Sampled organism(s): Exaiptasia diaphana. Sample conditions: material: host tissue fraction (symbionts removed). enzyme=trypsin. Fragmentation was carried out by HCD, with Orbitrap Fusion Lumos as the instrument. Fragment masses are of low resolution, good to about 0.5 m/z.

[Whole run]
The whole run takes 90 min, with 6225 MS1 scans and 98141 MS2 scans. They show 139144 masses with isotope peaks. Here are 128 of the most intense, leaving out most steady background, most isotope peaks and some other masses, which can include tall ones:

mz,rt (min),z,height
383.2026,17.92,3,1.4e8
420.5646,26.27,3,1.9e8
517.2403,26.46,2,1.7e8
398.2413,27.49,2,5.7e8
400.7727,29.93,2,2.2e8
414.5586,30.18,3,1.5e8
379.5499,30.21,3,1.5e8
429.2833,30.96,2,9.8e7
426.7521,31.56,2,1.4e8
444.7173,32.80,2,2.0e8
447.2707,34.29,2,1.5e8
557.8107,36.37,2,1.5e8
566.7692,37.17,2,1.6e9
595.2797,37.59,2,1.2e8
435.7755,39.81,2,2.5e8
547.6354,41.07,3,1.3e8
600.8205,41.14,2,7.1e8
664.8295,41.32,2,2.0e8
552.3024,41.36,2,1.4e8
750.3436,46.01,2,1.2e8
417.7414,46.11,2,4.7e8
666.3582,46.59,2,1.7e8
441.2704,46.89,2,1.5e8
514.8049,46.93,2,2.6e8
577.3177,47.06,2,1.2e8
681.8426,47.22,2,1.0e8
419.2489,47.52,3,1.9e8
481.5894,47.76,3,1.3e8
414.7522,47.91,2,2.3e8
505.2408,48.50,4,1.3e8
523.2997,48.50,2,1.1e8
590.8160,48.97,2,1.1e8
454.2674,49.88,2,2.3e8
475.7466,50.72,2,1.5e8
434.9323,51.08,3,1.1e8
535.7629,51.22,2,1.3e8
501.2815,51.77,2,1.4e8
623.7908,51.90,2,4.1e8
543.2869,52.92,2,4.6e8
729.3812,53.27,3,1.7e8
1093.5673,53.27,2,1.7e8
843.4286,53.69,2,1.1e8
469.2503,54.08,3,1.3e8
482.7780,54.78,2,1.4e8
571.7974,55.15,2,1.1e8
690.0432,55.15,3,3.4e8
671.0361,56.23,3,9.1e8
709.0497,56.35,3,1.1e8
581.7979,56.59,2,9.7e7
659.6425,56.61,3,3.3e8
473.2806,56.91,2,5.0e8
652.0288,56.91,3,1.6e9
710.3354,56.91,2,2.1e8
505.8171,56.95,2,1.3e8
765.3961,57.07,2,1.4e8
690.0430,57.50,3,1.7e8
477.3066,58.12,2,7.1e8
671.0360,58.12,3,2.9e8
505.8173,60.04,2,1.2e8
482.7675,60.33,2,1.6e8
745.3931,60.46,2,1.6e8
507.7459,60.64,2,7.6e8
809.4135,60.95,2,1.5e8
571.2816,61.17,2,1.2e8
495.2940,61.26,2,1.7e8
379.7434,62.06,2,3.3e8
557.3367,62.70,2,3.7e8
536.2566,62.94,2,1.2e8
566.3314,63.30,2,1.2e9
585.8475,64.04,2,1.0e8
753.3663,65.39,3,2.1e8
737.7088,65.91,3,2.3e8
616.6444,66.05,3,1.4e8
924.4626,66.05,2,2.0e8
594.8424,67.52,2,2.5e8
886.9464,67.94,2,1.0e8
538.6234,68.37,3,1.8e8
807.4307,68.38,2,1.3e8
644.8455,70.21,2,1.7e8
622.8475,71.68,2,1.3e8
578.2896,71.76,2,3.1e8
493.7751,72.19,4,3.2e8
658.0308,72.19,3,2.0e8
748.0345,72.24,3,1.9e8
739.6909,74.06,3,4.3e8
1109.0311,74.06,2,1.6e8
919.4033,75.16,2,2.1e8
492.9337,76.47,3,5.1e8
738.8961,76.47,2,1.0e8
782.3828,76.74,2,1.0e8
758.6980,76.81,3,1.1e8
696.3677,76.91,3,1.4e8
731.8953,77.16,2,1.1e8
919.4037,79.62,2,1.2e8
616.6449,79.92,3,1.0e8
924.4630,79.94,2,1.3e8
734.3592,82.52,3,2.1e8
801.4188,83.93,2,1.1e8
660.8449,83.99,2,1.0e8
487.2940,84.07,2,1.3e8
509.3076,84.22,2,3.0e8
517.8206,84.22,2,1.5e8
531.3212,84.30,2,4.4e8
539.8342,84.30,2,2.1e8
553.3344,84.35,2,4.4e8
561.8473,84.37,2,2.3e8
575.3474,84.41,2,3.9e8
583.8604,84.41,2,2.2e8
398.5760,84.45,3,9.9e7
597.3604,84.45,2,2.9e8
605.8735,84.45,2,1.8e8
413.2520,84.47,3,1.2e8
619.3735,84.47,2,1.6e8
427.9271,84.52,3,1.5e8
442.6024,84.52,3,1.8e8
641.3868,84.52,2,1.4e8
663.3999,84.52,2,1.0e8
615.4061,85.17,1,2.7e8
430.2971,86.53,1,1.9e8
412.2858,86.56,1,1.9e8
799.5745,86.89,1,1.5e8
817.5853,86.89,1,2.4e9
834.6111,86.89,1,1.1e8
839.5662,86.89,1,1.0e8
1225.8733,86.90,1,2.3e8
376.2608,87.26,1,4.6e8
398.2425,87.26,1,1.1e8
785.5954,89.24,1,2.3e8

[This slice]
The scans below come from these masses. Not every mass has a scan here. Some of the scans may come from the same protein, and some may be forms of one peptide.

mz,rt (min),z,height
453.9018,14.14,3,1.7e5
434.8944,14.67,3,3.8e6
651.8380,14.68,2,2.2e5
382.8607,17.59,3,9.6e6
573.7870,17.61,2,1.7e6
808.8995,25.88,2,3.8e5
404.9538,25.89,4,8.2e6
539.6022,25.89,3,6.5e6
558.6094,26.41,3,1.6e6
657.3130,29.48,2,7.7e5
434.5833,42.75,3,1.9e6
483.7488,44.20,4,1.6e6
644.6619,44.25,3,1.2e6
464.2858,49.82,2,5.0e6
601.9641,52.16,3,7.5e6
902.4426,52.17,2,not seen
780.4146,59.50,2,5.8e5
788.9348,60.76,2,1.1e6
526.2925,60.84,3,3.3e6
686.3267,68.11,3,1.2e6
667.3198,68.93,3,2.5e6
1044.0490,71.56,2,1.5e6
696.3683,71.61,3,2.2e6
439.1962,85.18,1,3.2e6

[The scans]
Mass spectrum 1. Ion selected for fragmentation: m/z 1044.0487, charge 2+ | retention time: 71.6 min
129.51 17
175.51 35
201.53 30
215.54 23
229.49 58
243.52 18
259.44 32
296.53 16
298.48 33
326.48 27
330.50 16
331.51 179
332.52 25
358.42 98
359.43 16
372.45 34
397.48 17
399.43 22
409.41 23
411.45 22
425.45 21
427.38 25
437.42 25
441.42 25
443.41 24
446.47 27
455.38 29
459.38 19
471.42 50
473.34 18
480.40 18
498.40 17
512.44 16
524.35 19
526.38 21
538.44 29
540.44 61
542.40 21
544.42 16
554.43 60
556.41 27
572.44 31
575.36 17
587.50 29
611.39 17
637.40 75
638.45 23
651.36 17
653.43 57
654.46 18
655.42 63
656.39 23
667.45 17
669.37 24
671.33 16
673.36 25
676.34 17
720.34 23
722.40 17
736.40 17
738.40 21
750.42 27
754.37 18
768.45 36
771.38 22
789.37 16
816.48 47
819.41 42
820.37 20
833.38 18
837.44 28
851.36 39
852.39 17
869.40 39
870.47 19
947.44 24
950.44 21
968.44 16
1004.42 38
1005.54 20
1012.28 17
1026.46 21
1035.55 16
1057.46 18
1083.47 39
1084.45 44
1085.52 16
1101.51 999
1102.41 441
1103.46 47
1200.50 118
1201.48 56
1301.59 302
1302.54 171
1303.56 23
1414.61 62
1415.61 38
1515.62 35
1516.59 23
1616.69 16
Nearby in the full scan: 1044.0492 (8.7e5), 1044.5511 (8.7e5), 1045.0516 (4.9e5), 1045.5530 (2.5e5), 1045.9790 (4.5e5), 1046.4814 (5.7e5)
Potential peptides:
1. VEELTTITVPGGTITEDGVR 0.99
Source protein: Malate synthase (A0A913XKK7)
Peak assignments: y3+ (331.51) | b3+ (358.42) | b3+ isotope (359.43) | b6-H2O+ (655.42) | b6-H2O+ isotope (656.39) | b6+ (673.36) | b7-H2O+ (768.45) | y7-H2O+ (771.38) | b8-H2O+ (869.40) | b8-H2O+ isotope (870.47) | y9+ (947.44) | y10+ (1004.42) | y10+ isotope (1005.54) | y11-NH3+ (1084.45) | y11-NH3+ isotope (1085.52) | y11+ (1101.51) | y11+ isotope (1102.41) | y12+ (1200.50) | y12+ isotope (1201.48) | y13+ (1301.59) | y13+ isotope (1302.54) | y14+ (1414.61) | y14+ isotope (1415.61) | y15+ (1515.62) | y15+ isotope (1516.59)

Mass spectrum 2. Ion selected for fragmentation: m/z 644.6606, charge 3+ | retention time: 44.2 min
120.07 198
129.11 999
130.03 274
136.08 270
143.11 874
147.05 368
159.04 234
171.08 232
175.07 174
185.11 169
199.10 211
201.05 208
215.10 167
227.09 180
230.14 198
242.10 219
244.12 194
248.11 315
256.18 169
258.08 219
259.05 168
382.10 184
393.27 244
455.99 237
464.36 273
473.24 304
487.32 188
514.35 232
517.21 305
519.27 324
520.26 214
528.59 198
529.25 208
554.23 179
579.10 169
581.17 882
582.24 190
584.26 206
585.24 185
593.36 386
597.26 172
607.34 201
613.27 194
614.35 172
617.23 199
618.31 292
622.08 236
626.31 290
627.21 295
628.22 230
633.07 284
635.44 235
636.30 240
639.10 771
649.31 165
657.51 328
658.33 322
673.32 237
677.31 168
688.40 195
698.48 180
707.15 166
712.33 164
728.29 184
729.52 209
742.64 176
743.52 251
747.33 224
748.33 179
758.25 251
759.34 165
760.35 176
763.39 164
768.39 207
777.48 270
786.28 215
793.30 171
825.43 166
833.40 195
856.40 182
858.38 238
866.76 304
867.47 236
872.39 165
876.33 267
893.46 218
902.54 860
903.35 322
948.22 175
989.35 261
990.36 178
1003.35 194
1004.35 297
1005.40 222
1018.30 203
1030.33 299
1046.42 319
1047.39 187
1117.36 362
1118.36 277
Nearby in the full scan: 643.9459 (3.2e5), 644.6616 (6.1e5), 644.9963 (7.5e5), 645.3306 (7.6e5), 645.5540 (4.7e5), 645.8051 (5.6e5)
Potential peptides:
1. KANERADAAEEEVASLTK 0.99
Source protein: Tropomyosin (A0A913Y901)
Peak assignments: y1-H2O+ (129.11) | y1+ (147.05) | y2-H2O+ (230.14) | y2+ (248.11) | b7++ (393.27) | b9++ (464.36) | y5+ (519.27) | b5-H2O+ (581.17) | b5-H2O+ isotope (582.24) | b11++ (593.36) | y6+ (618.31) | b12++ (657.51) | y7+ (747.33) | b15++ (786.28) | b8+ (856.40) | y16++ (866.76) | y8+ (876.33) | b17++ or y17-H2O++ (893.46) | y17++ (902.54)

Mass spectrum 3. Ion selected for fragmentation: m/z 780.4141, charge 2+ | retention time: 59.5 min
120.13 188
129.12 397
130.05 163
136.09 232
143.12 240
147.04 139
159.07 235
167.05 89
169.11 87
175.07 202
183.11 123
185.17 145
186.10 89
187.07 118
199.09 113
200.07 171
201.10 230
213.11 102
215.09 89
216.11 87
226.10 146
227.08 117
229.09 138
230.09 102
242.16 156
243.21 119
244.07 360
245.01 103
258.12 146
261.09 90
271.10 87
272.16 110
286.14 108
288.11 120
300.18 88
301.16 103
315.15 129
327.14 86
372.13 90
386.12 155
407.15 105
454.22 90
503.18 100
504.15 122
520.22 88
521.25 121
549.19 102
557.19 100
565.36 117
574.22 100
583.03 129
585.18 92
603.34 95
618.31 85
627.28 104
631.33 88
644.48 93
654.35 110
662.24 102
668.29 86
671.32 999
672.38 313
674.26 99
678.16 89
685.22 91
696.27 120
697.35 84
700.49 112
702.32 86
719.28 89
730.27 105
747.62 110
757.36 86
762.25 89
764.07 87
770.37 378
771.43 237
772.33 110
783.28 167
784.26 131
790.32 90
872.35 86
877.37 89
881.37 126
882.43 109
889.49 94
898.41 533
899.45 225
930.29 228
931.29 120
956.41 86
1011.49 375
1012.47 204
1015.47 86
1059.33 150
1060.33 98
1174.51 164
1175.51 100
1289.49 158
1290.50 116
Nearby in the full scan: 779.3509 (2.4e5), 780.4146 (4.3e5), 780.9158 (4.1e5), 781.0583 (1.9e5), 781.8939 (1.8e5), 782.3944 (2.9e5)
Potential peptides:
1. AAQDYLQVPQGTIR 0.99
Source protein: Malate synthase (A0A913XKK7)
Peak assignments: immonium Y (136.09) | b2+ (143.12) | y1+ (175.07) | b3+ (271.10) | y2+ (288.11) | y3-NH3+ (372.13) | b4+ (386.12) | a5+ (521.25) | b5+ (549.19) | y5-NH3+ (557.19) | y5+ (574.22) | b6+ (662.24) | y6+ (671.32) | y6+ isotope (672.38) | y7+ (770.37) | b7+ (790.32) | b8-NH3+ (872.35) | y8-NH3+ (881.37) | y8+ (898.41) | y8+ isotope (899.45) | y9+ (1011.49) | y9+ isotope (1012.47) | y10+ (1174.51) | y10+ isotope (1175.51) | y11+ (1289.49) | y11+ isotope (1290.50)

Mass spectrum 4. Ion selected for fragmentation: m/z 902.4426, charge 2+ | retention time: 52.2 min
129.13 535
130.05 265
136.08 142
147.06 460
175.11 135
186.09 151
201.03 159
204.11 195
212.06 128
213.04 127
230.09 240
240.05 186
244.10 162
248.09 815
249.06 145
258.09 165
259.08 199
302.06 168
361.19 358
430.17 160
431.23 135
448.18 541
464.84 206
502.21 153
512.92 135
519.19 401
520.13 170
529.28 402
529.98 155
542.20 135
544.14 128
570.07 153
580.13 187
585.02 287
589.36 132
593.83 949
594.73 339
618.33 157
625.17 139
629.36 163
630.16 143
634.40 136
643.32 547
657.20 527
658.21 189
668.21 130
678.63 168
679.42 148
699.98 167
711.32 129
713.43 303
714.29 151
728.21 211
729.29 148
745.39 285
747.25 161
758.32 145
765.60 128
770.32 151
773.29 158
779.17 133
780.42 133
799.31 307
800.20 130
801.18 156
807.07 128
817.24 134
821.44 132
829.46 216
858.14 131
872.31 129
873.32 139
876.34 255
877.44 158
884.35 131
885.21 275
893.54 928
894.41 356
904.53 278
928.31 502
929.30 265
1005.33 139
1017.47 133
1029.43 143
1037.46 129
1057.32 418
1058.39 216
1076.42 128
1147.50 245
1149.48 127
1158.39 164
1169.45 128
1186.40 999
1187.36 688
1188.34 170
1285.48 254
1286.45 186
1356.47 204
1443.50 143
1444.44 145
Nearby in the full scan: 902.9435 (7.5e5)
Compared with scan 2, this peptide measures about 128.09 Da lighter. The peaks in common include scan 2's y1+, y2+, y5+, y6+, y7+ and y8+. Shifted by that mass, divided by the ion's charge: scan 2's b8+ to 728.21 (b7+ here), b11++ to 529.28 (b10++ here), b12++ to 593.83 (b11++ here).
Potential peptides:
1. ANERADAAEEEVASLTK 0.99
Source protein: Tropomyosin (A0A913Y901)
Peak assignments: y1+ (147.06) | b2+ (186.09) | y2-H2O+ (230.09) | y2+ (248.09) | y3+ (361.19) | y4+ (448.18) | y5-NH3+ (502.21) | y5+ (519.19) | y5+ isotope (520.13) | b10++ (529.28) | b5+ (542.20) | b11++ (593.83) | y6+ (618.33) | b12++ (643.32) | b6+ (657.20) | b6+ isotope (658.21) | b7+ (728.21) | y14++ (745.39) | y7+ (747.25) | b8+ (799.31) | b8+ isotope (800.20) | y8+ (876.34) | y8+ isotope (877.44) | p-H2O++ (893.54) | b9+ (928.31) | b9+ isotope (929.30) | y9+ (1005.33) | b10+ (1057.32) | b10+ isotope (1058.39) | y10+ (1076.42) | y11+ (1147.50) | b11-NH3+ (1169.45) | b11+ (1186.40) | b11+ isotope (1187.36) | b12+ (1285.48) | b12+ isotope (1286.45) | b13+ (1356.47) | b14+ (1443.50) | b14+ isotope (1444.44)

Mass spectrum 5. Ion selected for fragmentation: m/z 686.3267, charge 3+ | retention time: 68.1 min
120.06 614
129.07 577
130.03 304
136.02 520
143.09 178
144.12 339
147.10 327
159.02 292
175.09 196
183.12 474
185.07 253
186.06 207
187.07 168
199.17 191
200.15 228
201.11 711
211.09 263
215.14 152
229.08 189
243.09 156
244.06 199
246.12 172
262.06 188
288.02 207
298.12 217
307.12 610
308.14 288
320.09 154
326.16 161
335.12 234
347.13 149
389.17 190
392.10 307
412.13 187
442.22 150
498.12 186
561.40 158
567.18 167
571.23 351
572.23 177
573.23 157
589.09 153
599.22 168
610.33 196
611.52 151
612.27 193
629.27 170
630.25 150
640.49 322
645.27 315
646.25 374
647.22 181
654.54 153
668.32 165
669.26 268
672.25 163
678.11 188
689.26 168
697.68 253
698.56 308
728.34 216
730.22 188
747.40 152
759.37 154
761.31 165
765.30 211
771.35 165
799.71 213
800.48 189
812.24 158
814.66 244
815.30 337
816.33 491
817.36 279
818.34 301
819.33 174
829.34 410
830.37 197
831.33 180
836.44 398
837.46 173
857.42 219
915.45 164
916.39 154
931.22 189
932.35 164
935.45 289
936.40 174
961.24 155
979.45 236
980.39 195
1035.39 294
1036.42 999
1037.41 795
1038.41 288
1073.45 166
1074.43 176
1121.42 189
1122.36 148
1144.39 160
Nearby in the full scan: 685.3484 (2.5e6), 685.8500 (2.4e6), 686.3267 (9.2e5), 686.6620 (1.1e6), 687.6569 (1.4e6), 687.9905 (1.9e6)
Potential peptides:
1. EVDDGFDGTWVAH[Carbamidomethyl]PDLVK 0.85
Source protein: Malate synthase (A0A913XKK7)
Peak assignments: immonium F (120.06) | y1-H2O+ (129.07) | y1+ (147.10) | immonium W (159.02) | a2+ (201.11) | b2-H2O+ (211.09) | b2+ (229.08) | y2+ (246.12) | b3-H2O+ (326.16) | b5-H2O+ (498.12) | y9++ (561.40) | y5+ (571.23) | y5+ isotope (572.23) | y11++ (640.49) | b6-H2O+ (645.27) | y6-H2O+ (747.40) | y6+ (765.30) | y13++ (771.35) | y7+ (836.44) | y7+ isotope (837.46) | y15++ (857.42) | y8+ (935.45) | y9+ (1121.42)

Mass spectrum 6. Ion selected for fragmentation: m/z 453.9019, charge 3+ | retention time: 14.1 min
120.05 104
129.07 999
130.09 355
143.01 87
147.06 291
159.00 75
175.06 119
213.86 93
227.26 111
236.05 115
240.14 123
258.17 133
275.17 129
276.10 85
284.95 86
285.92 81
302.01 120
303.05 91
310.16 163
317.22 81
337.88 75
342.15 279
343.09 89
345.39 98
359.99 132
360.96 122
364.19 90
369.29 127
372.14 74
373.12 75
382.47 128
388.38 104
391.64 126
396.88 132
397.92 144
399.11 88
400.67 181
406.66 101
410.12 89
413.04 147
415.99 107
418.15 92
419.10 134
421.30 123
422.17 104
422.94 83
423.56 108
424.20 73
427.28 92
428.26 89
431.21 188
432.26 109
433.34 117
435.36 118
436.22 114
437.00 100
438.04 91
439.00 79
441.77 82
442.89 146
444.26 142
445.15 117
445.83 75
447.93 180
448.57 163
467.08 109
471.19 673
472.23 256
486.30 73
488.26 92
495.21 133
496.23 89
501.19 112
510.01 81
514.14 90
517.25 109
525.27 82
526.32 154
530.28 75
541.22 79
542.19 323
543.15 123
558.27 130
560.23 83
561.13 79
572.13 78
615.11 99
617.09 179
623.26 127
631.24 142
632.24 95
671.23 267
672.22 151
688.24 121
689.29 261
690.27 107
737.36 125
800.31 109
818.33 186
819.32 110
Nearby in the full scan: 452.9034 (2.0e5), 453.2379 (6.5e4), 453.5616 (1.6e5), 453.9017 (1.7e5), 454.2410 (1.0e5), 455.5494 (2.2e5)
Potential peptides:
1. RANEAED[Carbamidomethyl]ELKK 0.65
2. RANEAE[Carbamidomethyl]DELKK 0.05
Source protein: Tropomyosin (A0A913Y901), if the peptide is right
Peak assignments under the best match: a1+ or y1-H2O+ (129.07) | y1+ (147.06) | y2+ (275.17) | b3+ (342.15) | b4+ (471.19) | b4+ isotope (472.23) | y4+ (517.25) | b5+ (542.19) | b6+ (671.23) | b6+ isotope (672.22) | y5+ (689.29) | y5+ isotope (690.27) | y6+ (818.33) | y6+ isotope (819.32)

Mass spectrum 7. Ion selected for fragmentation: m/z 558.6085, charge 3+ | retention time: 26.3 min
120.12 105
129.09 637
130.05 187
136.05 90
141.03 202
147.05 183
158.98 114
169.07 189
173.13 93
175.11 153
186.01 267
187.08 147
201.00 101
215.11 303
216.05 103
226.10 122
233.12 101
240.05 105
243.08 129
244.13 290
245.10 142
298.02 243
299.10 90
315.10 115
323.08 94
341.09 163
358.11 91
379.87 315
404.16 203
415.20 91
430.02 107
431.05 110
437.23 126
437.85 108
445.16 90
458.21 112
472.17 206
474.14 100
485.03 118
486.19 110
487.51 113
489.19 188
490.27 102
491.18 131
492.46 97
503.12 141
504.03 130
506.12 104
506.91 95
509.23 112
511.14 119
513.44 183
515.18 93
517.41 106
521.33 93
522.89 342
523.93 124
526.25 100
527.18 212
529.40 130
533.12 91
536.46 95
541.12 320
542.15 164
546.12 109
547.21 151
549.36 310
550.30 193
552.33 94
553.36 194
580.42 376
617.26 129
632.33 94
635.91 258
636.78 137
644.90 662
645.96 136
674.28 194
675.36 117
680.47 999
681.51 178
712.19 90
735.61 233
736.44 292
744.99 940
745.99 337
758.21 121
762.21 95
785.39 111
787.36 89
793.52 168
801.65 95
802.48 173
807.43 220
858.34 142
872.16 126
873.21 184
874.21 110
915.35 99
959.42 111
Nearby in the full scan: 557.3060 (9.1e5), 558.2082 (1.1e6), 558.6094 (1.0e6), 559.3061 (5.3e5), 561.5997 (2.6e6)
Potential peptides:
1. ANEAEDELK[Carbamidomethyl]KANER 0.25
2. ANEAEDELKK[Carbamidomethyl]ANER 0.25
3. ANEAEDELKKANE[Carbamidomethyl]R 0.20
Source protein: Tropomyosin (A0A913Y901), if the peptide is right
Peak assignments under the best match: y1+ (175.11) | b2+ (186.01) | b3+ (315.10) | b7++ (379.87) | y4+ (489.19) | b5+ (515.18) | y8++ (522.89) | b9++ (529.40) | y9++ (580.42) | y5+ (617.26) | y10++ (644.90) | y11++ (680.47) | y12++ (744.99) | y6+ (802.48)

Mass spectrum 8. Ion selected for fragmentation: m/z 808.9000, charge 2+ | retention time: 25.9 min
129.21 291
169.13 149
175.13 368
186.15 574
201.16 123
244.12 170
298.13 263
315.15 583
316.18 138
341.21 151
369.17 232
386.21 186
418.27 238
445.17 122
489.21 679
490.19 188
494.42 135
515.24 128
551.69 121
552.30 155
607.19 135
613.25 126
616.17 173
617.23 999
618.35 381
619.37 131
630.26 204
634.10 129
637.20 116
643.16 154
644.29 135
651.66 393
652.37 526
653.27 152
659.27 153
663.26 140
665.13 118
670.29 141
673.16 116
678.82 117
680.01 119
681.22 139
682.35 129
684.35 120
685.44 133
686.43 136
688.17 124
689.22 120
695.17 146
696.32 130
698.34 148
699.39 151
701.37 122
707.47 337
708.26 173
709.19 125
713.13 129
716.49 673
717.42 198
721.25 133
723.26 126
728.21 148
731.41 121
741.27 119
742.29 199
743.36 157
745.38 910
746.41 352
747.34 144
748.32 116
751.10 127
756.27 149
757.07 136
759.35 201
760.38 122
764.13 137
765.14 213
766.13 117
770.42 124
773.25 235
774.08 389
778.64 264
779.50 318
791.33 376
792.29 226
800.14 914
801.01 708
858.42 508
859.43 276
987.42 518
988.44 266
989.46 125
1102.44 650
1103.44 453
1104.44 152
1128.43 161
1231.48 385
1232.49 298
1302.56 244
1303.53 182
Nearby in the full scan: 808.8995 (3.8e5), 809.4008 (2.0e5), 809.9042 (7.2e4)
Potential peptides:
1. ANEAEDELKKANER 0.99
Source protein: Tropomyosin (A0A913Y901)
Peak assignments: b2-NH3+ (169.13) | y1+ (175.13) | b2+ (186.15) | b3-NH3+ (298.13) | b3+ (315.15) | b4-NH3+ (369.17) | b4+ (386.21) | y3+ (418.27) | y4+ (489.21) | y4+ isotope (490.19) | y8++ (494.42) | b5+ (515.24) | y9++ (551.69) | b6-NH3+ (613.25) | y5+ (617.23) | y5+ isotope (618.35) | b6+ (630.26) | y11++ (651.66) | y12++ (716.49) | b7-H2O+ (741.27) | y6+ (745.38) | y6+ isotope (746.41) | b7+ (759.35) | b7+ isotope (760.38) | p-H2O++ (800.14) | y7+ (858.42) | y7+ isotope (859.43) | y8+ (987.42) | y8+ isotope (988.44) | y9+ (1102.44) | y9+ isotope (1103.44) | b10+ (1128.43) | y10+ (1231.48) | y10+ isotope (1232.49) | y11+ (1302.56) | y11+ isotope (1303.53)

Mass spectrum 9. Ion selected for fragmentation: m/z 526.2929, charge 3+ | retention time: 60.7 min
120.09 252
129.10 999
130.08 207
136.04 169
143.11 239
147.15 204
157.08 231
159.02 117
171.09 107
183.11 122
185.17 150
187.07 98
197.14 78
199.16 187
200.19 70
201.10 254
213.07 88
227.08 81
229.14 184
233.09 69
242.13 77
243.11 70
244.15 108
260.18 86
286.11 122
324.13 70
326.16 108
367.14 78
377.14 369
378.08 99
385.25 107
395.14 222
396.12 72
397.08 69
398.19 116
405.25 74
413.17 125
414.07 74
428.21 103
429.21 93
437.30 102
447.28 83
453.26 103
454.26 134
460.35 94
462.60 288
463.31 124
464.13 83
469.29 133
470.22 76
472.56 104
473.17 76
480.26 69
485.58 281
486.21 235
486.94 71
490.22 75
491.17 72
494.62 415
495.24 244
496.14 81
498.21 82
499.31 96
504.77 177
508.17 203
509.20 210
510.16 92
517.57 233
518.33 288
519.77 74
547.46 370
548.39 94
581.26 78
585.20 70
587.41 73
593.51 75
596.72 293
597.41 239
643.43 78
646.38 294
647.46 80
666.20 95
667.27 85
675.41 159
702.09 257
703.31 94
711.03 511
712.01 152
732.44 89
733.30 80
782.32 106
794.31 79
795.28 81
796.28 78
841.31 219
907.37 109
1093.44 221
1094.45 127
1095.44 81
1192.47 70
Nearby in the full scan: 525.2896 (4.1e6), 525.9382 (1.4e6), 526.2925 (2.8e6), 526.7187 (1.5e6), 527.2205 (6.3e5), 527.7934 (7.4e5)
Potential peptides:
1. GVEVVGELKNEYLK 0.99
Source protein: Malate synthase (A0A913XKK7)
Peak assignments: a2+ or y1-H2O+ (129.10) | immonium Y (136.04) | y1+ (147.15) | b2+ (157.08) | y2-H2O+ (242.13) | y2+ (260.18) | b3+ (286.11) | b4-H2O+ (367.14) | b4+ (385.25) | y3-H2O+ (405.25) | y7++ (454.26) | y9++ (547.46) | y10++ (596.72) | y11++ (646.38) | y5+ (666.20) | y12++ (711.03) | y6+ (794.31) | y7+ (907.37) | y9+ (1093.44) | y9+ isotope (1094.45) | y10+ (1192.47)

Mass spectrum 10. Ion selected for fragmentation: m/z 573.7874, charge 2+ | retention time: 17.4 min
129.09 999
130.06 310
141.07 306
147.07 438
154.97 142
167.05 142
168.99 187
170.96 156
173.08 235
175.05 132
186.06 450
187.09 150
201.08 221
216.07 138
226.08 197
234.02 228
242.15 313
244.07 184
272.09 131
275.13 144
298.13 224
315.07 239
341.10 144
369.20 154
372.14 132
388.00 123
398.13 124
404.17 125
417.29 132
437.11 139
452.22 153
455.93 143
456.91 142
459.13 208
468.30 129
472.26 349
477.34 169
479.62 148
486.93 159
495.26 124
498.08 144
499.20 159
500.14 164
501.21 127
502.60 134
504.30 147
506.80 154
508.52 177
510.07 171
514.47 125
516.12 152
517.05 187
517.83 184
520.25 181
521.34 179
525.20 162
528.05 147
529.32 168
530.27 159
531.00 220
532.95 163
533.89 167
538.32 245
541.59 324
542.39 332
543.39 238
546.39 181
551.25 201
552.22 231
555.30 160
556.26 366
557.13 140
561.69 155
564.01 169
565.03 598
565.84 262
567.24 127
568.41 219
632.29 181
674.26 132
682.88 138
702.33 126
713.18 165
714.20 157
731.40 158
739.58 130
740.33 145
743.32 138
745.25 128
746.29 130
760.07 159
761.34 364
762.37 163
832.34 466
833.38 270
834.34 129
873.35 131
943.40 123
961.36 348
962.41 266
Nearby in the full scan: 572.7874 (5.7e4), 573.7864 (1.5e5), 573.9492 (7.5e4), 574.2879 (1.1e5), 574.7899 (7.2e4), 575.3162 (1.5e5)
Against scan 8, this peptide measures about 470.23 Da lighter. The peaks in common include scan 8's b2+ and b3+. Moved by the same mass: that scan's y5+ to 147.07 (y1+ here), y6+ to 275.13 (y2+ here), y9+ to 632.29 (y5+ here), y10+ to 761.34 (y6+ here), y11+ to 832.34 (y7+ here).
Potential peptides:
1. ANEAEDELKK 0.99
Source protein: Tropomyosin (A0A913Y901)
Peak assignments: y1-H2O+ (129.09) | y1+ (147.07) | b2-NH3+ (168.99) | b2+ (186.06) | y2+ (275.13) | b3-NH3+ (298.13) | b3+ (315.07) | b5-NH3+ (498.08) | p-H2O++ (565.03) | y5+ (632.29) | y6-H2O+ (743.32) | y6+ (761.34) | y6+ isotope (762.37) | y7+ (832.34) | y7+ isotope (833.38) | y8-H2O+ (943.40) | y8+ (961.36) | y8+ isotope (962.41)

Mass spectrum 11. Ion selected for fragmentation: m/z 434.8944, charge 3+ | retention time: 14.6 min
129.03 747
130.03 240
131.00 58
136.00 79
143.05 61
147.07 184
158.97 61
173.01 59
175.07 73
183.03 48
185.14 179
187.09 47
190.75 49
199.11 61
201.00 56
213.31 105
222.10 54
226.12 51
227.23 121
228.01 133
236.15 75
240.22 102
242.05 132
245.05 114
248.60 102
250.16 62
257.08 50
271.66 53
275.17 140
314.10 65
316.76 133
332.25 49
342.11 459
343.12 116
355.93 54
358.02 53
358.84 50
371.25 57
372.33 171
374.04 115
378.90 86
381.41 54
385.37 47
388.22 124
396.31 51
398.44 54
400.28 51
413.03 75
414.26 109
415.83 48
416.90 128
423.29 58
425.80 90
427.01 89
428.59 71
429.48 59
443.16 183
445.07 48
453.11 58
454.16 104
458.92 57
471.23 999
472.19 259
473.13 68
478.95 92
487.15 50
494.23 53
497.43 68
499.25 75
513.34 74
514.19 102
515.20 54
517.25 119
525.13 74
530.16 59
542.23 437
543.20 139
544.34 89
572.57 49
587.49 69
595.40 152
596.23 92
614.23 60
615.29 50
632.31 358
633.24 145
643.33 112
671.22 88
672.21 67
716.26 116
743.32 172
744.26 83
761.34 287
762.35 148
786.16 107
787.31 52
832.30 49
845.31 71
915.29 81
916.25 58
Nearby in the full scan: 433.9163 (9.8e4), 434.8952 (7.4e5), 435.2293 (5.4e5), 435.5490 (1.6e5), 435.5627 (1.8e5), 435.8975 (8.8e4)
Compared with scan 10, this peptide measures about 156.10 Da heavier. Shared peaks include that scan's y1+, y2+, y5+, y6+ and y7+. Moved by the same mass: that scan's b2+ to 342.11 (b3+ here), b3+ to 471.23 (b4+ here).
Potential peptides:
1. RANEAEDELKK 0.99
Source protein: Tropomyosin (A0A913Y901)
Peak assignments: a1+ or y1-H2O+ (129.03) | y1+ (147.07) | b2+ (228.01) | b5++ (271.66) | y2+ (275.17) | a3+ (314.10) | y5++ (316.76) | b3+ (342.11) | y3-NH3+ (371.25) | y6-H2O++ (372.33) | y3+ (388.22) | y7++ (416.90) | a4+ (443.16) | b4-NH3+ (454.16) | b4+ (471.23) | b4+ isotope (472.19) | y4-H2O+ (499.25) | y4+ (517.25) | b5+ (542.23) | b5+ isotope (543.20) | y5+ (632.31) | y5+ isotope (633.24) | b6+ (671.22) | y6-H2O+ (743.32) | y6-H2O+ isotope (744.26) | y6+ (761.34) | y6+ isotope (762.35) | y7+ (832.30) | b8+ (915.29) | b8+ isotope (916.25)

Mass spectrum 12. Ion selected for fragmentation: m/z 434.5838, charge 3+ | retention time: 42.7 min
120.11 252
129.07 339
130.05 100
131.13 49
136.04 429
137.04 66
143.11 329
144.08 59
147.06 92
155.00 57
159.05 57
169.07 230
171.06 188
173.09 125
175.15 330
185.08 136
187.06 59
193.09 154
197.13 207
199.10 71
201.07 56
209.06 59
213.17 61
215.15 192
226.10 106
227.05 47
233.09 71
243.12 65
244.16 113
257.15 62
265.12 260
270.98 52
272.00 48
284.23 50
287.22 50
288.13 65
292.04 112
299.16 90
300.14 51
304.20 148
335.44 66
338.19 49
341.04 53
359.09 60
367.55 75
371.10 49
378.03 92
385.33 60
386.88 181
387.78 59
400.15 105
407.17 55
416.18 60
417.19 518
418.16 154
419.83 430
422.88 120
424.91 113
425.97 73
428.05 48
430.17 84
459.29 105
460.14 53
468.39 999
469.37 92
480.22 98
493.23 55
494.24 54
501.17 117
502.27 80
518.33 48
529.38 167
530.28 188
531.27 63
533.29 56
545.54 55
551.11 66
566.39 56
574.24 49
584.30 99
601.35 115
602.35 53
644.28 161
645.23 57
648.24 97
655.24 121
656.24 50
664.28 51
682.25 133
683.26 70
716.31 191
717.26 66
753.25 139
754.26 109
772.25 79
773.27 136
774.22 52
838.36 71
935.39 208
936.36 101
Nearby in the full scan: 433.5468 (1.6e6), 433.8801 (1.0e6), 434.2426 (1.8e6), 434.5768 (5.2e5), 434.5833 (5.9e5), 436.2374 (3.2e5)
Potential peptides:
1. VAPVPH[Carbamidomethyl]DLQLR 0.65
2. VAPVPHD[Carbamidomethyl]LQLR 0.10
Source protein: Malate synthase (A0A913XKK7), if the peptide is right
Peak assignments under the best match: a2+ (143.11) | b2+ (171.06) | y1+ (175.15) | y4++ (265.12) | y2+ (288.13) | y9+++ or b7-H2O++ (378.03) | y3+ (416.18) | y6++ (419.83) | y7++ (468.39) | y4+ (529.38) | y9++ (566.39) | y5+ (644.28) | y5+ isotope (645.23) | b7+ (773.27) | b7+ isotope (774.22) | y6+ (838.36) | y7+ (935.39) | y7+ isotope (936.36)

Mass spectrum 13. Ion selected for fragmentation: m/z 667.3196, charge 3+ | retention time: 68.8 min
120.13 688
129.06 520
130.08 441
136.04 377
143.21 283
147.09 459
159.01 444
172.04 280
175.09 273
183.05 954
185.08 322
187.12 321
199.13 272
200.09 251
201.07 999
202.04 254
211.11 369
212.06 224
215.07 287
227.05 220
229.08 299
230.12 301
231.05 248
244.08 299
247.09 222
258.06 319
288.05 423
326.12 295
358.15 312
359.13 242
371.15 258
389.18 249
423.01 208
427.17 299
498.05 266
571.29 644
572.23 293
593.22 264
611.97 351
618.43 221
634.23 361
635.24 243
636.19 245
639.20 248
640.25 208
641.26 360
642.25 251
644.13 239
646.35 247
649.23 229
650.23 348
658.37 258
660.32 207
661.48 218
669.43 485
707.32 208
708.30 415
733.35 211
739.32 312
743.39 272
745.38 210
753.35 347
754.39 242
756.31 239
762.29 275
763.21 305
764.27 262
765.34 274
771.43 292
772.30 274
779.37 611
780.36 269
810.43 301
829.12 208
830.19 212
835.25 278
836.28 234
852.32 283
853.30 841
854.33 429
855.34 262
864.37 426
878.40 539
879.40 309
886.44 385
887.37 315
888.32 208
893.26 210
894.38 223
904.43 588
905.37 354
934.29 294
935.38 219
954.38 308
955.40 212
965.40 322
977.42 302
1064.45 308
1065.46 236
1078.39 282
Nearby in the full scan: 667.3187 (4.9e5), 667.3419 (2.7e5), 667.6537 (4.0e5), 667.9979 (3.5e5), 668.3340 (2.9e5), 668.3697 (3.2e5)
Against scan 5, the neutral mass is about 57.02 Da lighter. The peaks in common include scan 5's b2+, y1+ and y5+. Moved by the same mass, divided by the ion's charge: that scan's y6+ to 708.30, y7+ to 779.37, y8+ to 878.40, y9+ to 1064.45, y11++ to 611.97.
Potential peptides:
1. EVDDGFDGTWVAHPDLVK 0.99
Source protein: Malate synthase (A0A913XKK7)
Peak assignments: immonium F (120.13) | y1-H2O+ (129.06) | y1+ (147.09) | immonium W (159.01) | a2+ (201.07) | b2+ (229.08) | b3-H2O+ (326.12) | y5+ (571.29) | y5+ isotope (572.23) | y11++ (611.97) | p-H2O+++ (661.48) | y12++ (669.43) | y6+ (708.30) | y14++ (771.43) | y7+ (779.37) | y7+ isotope (780.36) | y15++ (829.12) | b8+ (835.25) | y8+ (878.40) | y8+ isotope (879.40) | y16++ (886.44) | y9+ (1064.45) | y9+ isotope (1065.46)

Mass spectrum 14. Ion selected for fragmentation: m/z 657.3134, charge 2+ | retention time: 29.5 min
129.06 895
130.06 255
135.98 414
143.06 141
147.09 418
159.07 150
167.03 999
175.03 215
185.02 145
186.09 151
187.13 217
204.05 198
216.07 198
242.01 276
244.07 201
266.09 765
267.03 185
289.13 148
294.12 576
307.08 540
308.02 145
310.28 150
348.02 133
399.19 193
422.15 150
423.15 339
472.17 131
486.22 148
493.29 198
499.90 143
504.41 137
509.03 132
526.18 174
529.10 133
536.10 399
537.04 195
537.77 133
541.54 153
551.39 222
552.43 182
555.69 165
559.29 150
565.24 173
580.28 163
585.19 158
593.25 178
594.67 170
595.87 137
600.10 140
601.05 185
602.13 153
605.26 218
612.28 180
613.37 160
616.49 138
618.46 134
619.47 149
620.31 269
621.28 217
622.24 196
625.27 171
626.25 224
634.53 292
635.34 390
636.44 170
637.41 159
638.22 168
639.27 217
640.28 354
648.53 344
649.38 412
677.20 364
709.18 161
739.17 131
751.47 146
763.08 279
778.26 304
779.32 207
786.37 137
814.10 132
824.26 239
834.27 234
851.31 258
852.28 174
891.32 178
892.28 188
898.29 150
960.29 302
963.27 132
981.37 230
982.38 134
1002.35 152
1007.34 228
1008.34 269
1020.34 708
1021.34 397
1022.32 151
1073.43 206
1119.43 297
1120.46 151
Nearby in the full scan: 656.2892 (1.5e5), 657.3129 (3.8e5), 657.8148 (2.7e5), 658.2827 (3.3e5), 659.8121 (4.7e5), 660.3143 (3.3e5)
Potential peptides:
1. H[Carbamidomethyl]VEITGPTDC[Carbamidomethyl]K 0.50
2. [Carbamidomethyl]-HVEITGPTDC[Carbamidomethyl]K 0.35
Source protein: Malate synthase (A0A913XKK7)
Peak assignments under the best match: y1-H2O+ (129.06) | y1+ (147.09) | a1+ (167.03) | a2+ (266.09) | b2+ (294.12) | y2+ (307.08) | y3+ (422.15) | b3+ (423.15) | b4+ (536.10) | y5+ (620.31) | p-H2O++ (648.53) | y6+ (677.20) | y7+ (778.26) | y8+ (891.32) | y9-H2O+ (1002.35) | b9+ (1007.34) | y9+ (1020.34) | y9+ isotope (1021.34) | y10+ (1119.43) | y10+ isotope (1120.46)

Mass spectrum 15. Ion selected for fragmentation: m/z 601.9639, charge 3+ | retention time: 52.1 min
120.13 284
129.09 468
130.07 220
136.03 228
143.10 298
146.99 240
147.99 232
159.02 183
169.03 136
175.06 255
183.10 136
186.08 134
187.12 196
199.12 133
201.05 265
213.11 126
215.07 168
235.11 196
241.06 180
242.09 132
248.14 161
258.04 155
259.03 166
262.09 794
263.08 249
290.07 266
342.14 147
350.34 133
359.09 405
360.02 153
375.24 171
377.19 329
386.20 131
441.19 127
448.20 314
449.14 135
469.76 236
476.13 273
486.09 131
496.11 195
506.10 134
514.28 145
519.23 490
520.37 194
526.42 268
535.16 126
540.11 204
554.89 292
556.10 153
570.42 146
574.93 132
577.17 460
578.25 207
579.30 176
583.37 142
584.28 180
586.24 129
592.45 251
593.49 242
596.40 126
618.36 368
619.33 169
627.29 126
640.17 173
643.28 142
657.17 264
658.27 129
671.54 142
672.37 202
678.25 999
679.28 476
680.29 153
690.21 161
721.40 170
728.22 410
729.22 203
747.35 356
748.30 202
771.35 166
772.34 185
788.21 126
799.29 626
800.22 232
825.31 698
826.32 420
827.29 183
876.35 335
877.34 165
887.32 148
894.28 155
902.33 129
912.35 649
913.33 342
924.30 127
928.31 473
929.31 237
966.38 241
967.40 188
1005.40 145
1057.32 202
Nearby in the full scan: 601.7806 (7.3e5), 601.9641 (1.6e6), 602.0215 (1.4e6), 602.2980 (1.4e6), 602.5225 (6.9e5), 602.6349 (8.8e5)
The same neutral mass as scan 4, at another charge and at about the same time. Shared peaks include scan 4's y1+, y2+, y4+, y5+, y6+, y7+, y8+ and y9+.
Potential peptides:
1. ANERADAAEEEVASLTK 0.99
Source protein: Tropomyosin (A0A913Y901)
Peak assignments: y1-H2O+ (129.09) | y1+ (146.99) | b2-NH3+ (169.03) | b2+ (186.08) | y2+ (248.14) | y4+ (448.20) | y5+ (519.23) | y5+ isotope (520.37) | y6+ (618.36) | y6+ isotope (619.33) | b6-NH3+ (640.17) | b12++ (643.28) | b6+ (657.17) | b6+ isotope (658.27) | b7+ (728.22) | b7+ isotope (729.22) | y7+ (747.35) | y7+ isotope (748.30) | b8+ (799.29) | b8+ isotope (800.22) | y8+ (876.35) | y8+ isotope (877.34) | b9+ (928.31) | b9+ isotope (929.31) | y9+ (1005.40) | b10+ (1057.32)

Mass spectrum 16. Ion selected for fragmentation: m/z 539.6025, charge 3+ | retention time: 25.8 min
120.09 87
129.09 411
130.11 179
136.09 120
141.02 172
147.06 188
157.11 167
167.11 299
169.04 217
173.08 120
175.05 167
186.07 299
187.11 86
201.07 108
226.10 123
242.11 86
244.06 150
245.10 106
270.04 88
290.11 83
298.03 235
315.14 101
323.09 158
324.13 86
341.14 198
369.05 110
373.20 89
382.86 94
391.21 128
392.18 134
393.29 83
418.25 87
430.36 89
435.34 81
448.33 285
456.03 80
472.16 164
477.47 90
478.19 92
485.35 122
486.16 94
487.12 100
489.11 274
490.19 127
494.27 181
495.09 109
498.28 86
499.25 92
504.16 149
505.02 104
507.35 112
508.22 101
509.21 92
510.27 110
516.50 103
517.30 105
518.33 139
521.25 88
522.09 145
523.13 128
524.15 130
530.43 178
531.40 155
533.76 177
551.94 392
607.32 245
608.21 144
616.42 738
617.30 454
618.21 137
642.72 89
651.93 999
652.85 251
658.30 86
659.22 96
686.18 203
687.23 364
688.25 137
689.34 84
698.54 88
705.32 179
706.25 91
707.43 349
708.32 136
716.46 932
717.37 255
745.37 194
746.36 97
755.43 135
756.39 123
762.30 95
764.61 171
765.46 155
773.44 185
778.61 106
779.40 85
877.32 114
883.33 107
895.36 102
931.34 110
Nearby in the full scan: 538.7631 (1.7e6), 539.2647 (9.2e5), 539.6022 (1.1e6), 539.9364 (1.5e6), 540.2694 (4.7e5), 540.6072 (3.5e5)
Same neutral mass as scan 8, in a different charge state and at about the same time. Recurring here: scan 8's y1+, y3+, y4+, y6+, y8++, y9++, y11++ and y12++.
Potential peptides:
1. ANEAEDELKKANER 0.99
Source protein: Tropomyosin (A0A913Y901)
Peak assignments: y1+ (175.05) | b2+ (186.07) | b3+ (315.14) | y3+ (418.25) | y4+ (489.11) | y8++ (494.27) | y9++ (551.94) | y10++ (616.42) | y11++ (651.93) | y12-H2O++ (707.43) | y12++ (716.46) | y6+ (745.37) | y6+ isotope (746.36) | y13++ (773.44)

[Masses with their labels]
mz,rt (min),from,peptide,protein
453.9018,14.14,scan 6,RANEAED[Carbamidomethyl]ELKK (uncertain),"Tropomyosin (A0A913Y901), if the peptide is right"
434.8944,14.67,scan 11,RANEAEDELKK,Tropomyosin (A0A913Y901)
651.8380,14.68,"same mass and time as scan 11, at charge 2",RANEAEDELKK,Tropomyosin (A0A913Y901)
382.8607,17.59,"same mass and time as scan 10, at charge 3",ANEAEDELKK,Tropomyosin (A0A913Y901)
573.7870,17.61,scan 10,ANEAEDELKK,Tropomyosin (A0A913Y901)
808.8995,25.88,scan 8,ANEAEDELKKANER,Tropomyosin (A0A913Y901)
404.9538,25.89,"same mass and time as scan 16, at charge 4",ANEAEDELKKANER,Tropomyosin (A0A913Y901)
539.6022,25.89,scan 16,ANEAEDELKKANER,Tropomyosin (A0A913Y901)
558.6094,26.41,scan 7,ANEAEDELK[Carbamidomethyl]KANER (only a guess),"Tropomyosin (A0A913Y901), if the peptide is right"
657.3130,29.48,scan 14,H[Carbamidomethyl]VEITGPTDC[Carbamidomethyl]K (site uncertain),Malate synthase (A0A913XKK7)
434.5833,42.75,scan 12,VAPVPH[Carbamidomethyl]DLQLR (uncertain),"Malate synthase (A0A913XKK7), if the peptide is right"
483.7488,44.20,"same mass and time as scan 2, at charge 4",KANERADAAEEEVASLTK,Tropomyosin (A0A913Y901)
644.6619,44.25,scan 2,KANERADAAEEEVASLTK,Tropomyosin (A0A913Y901)
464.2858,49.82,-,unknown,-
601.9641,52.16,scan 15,ANERADAAEEEVASLTK,Tropomyosin (A0A913Y901)
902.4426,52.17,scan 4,ANERADAAEEEVASLTK,Tropomyosin (A0A913Y901)
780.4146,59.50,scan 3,AAQDYLQVPQGTIR,Malate synthase (A0A913XKK7)
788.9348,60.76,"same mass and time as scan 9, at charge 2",GVEVVGELKNEYLK,Malate synthase (A0A913XKK7)
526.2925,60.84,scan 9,GVEVVGELKNEYLK,Malate synthase (A0A913XKK7)
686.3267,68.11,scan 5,EVDDGFDGTWVAH[Carbamidomethyl]PDLVK,Malate synthase (A0A913XKK7)
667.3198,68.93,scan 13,EVDDGFDGTWVAHPDLVK,Malate synthase (A0A913XKK7)
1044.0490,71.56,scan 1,VEELTTITVPGGTITEDGVR,Malate synthase (A0A913XKK7)
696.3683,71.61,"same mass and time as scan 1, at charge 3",VEELTTITVPGGTITEDGVR,Malate synthase (A0A913XKK7)
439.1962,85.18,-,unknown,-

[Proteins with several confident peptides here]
- Scans 1, 3, 5, 9, 13 and 14: 5 peptides of Malate synthase (A0A913XKK7). These scans cover residues 8-21, 87-97, 227-240, 353-370 and 398-417 of its 530 residues. Scan 12 may belong here too.
- Scans 2, 4, 8, 10, 11, 15 and 16: 5 peptides of Tropomyosin (A0A913Y901). These scans cover residues 21-48 of its 242 residues. Scans 6 and 7 may belong here too.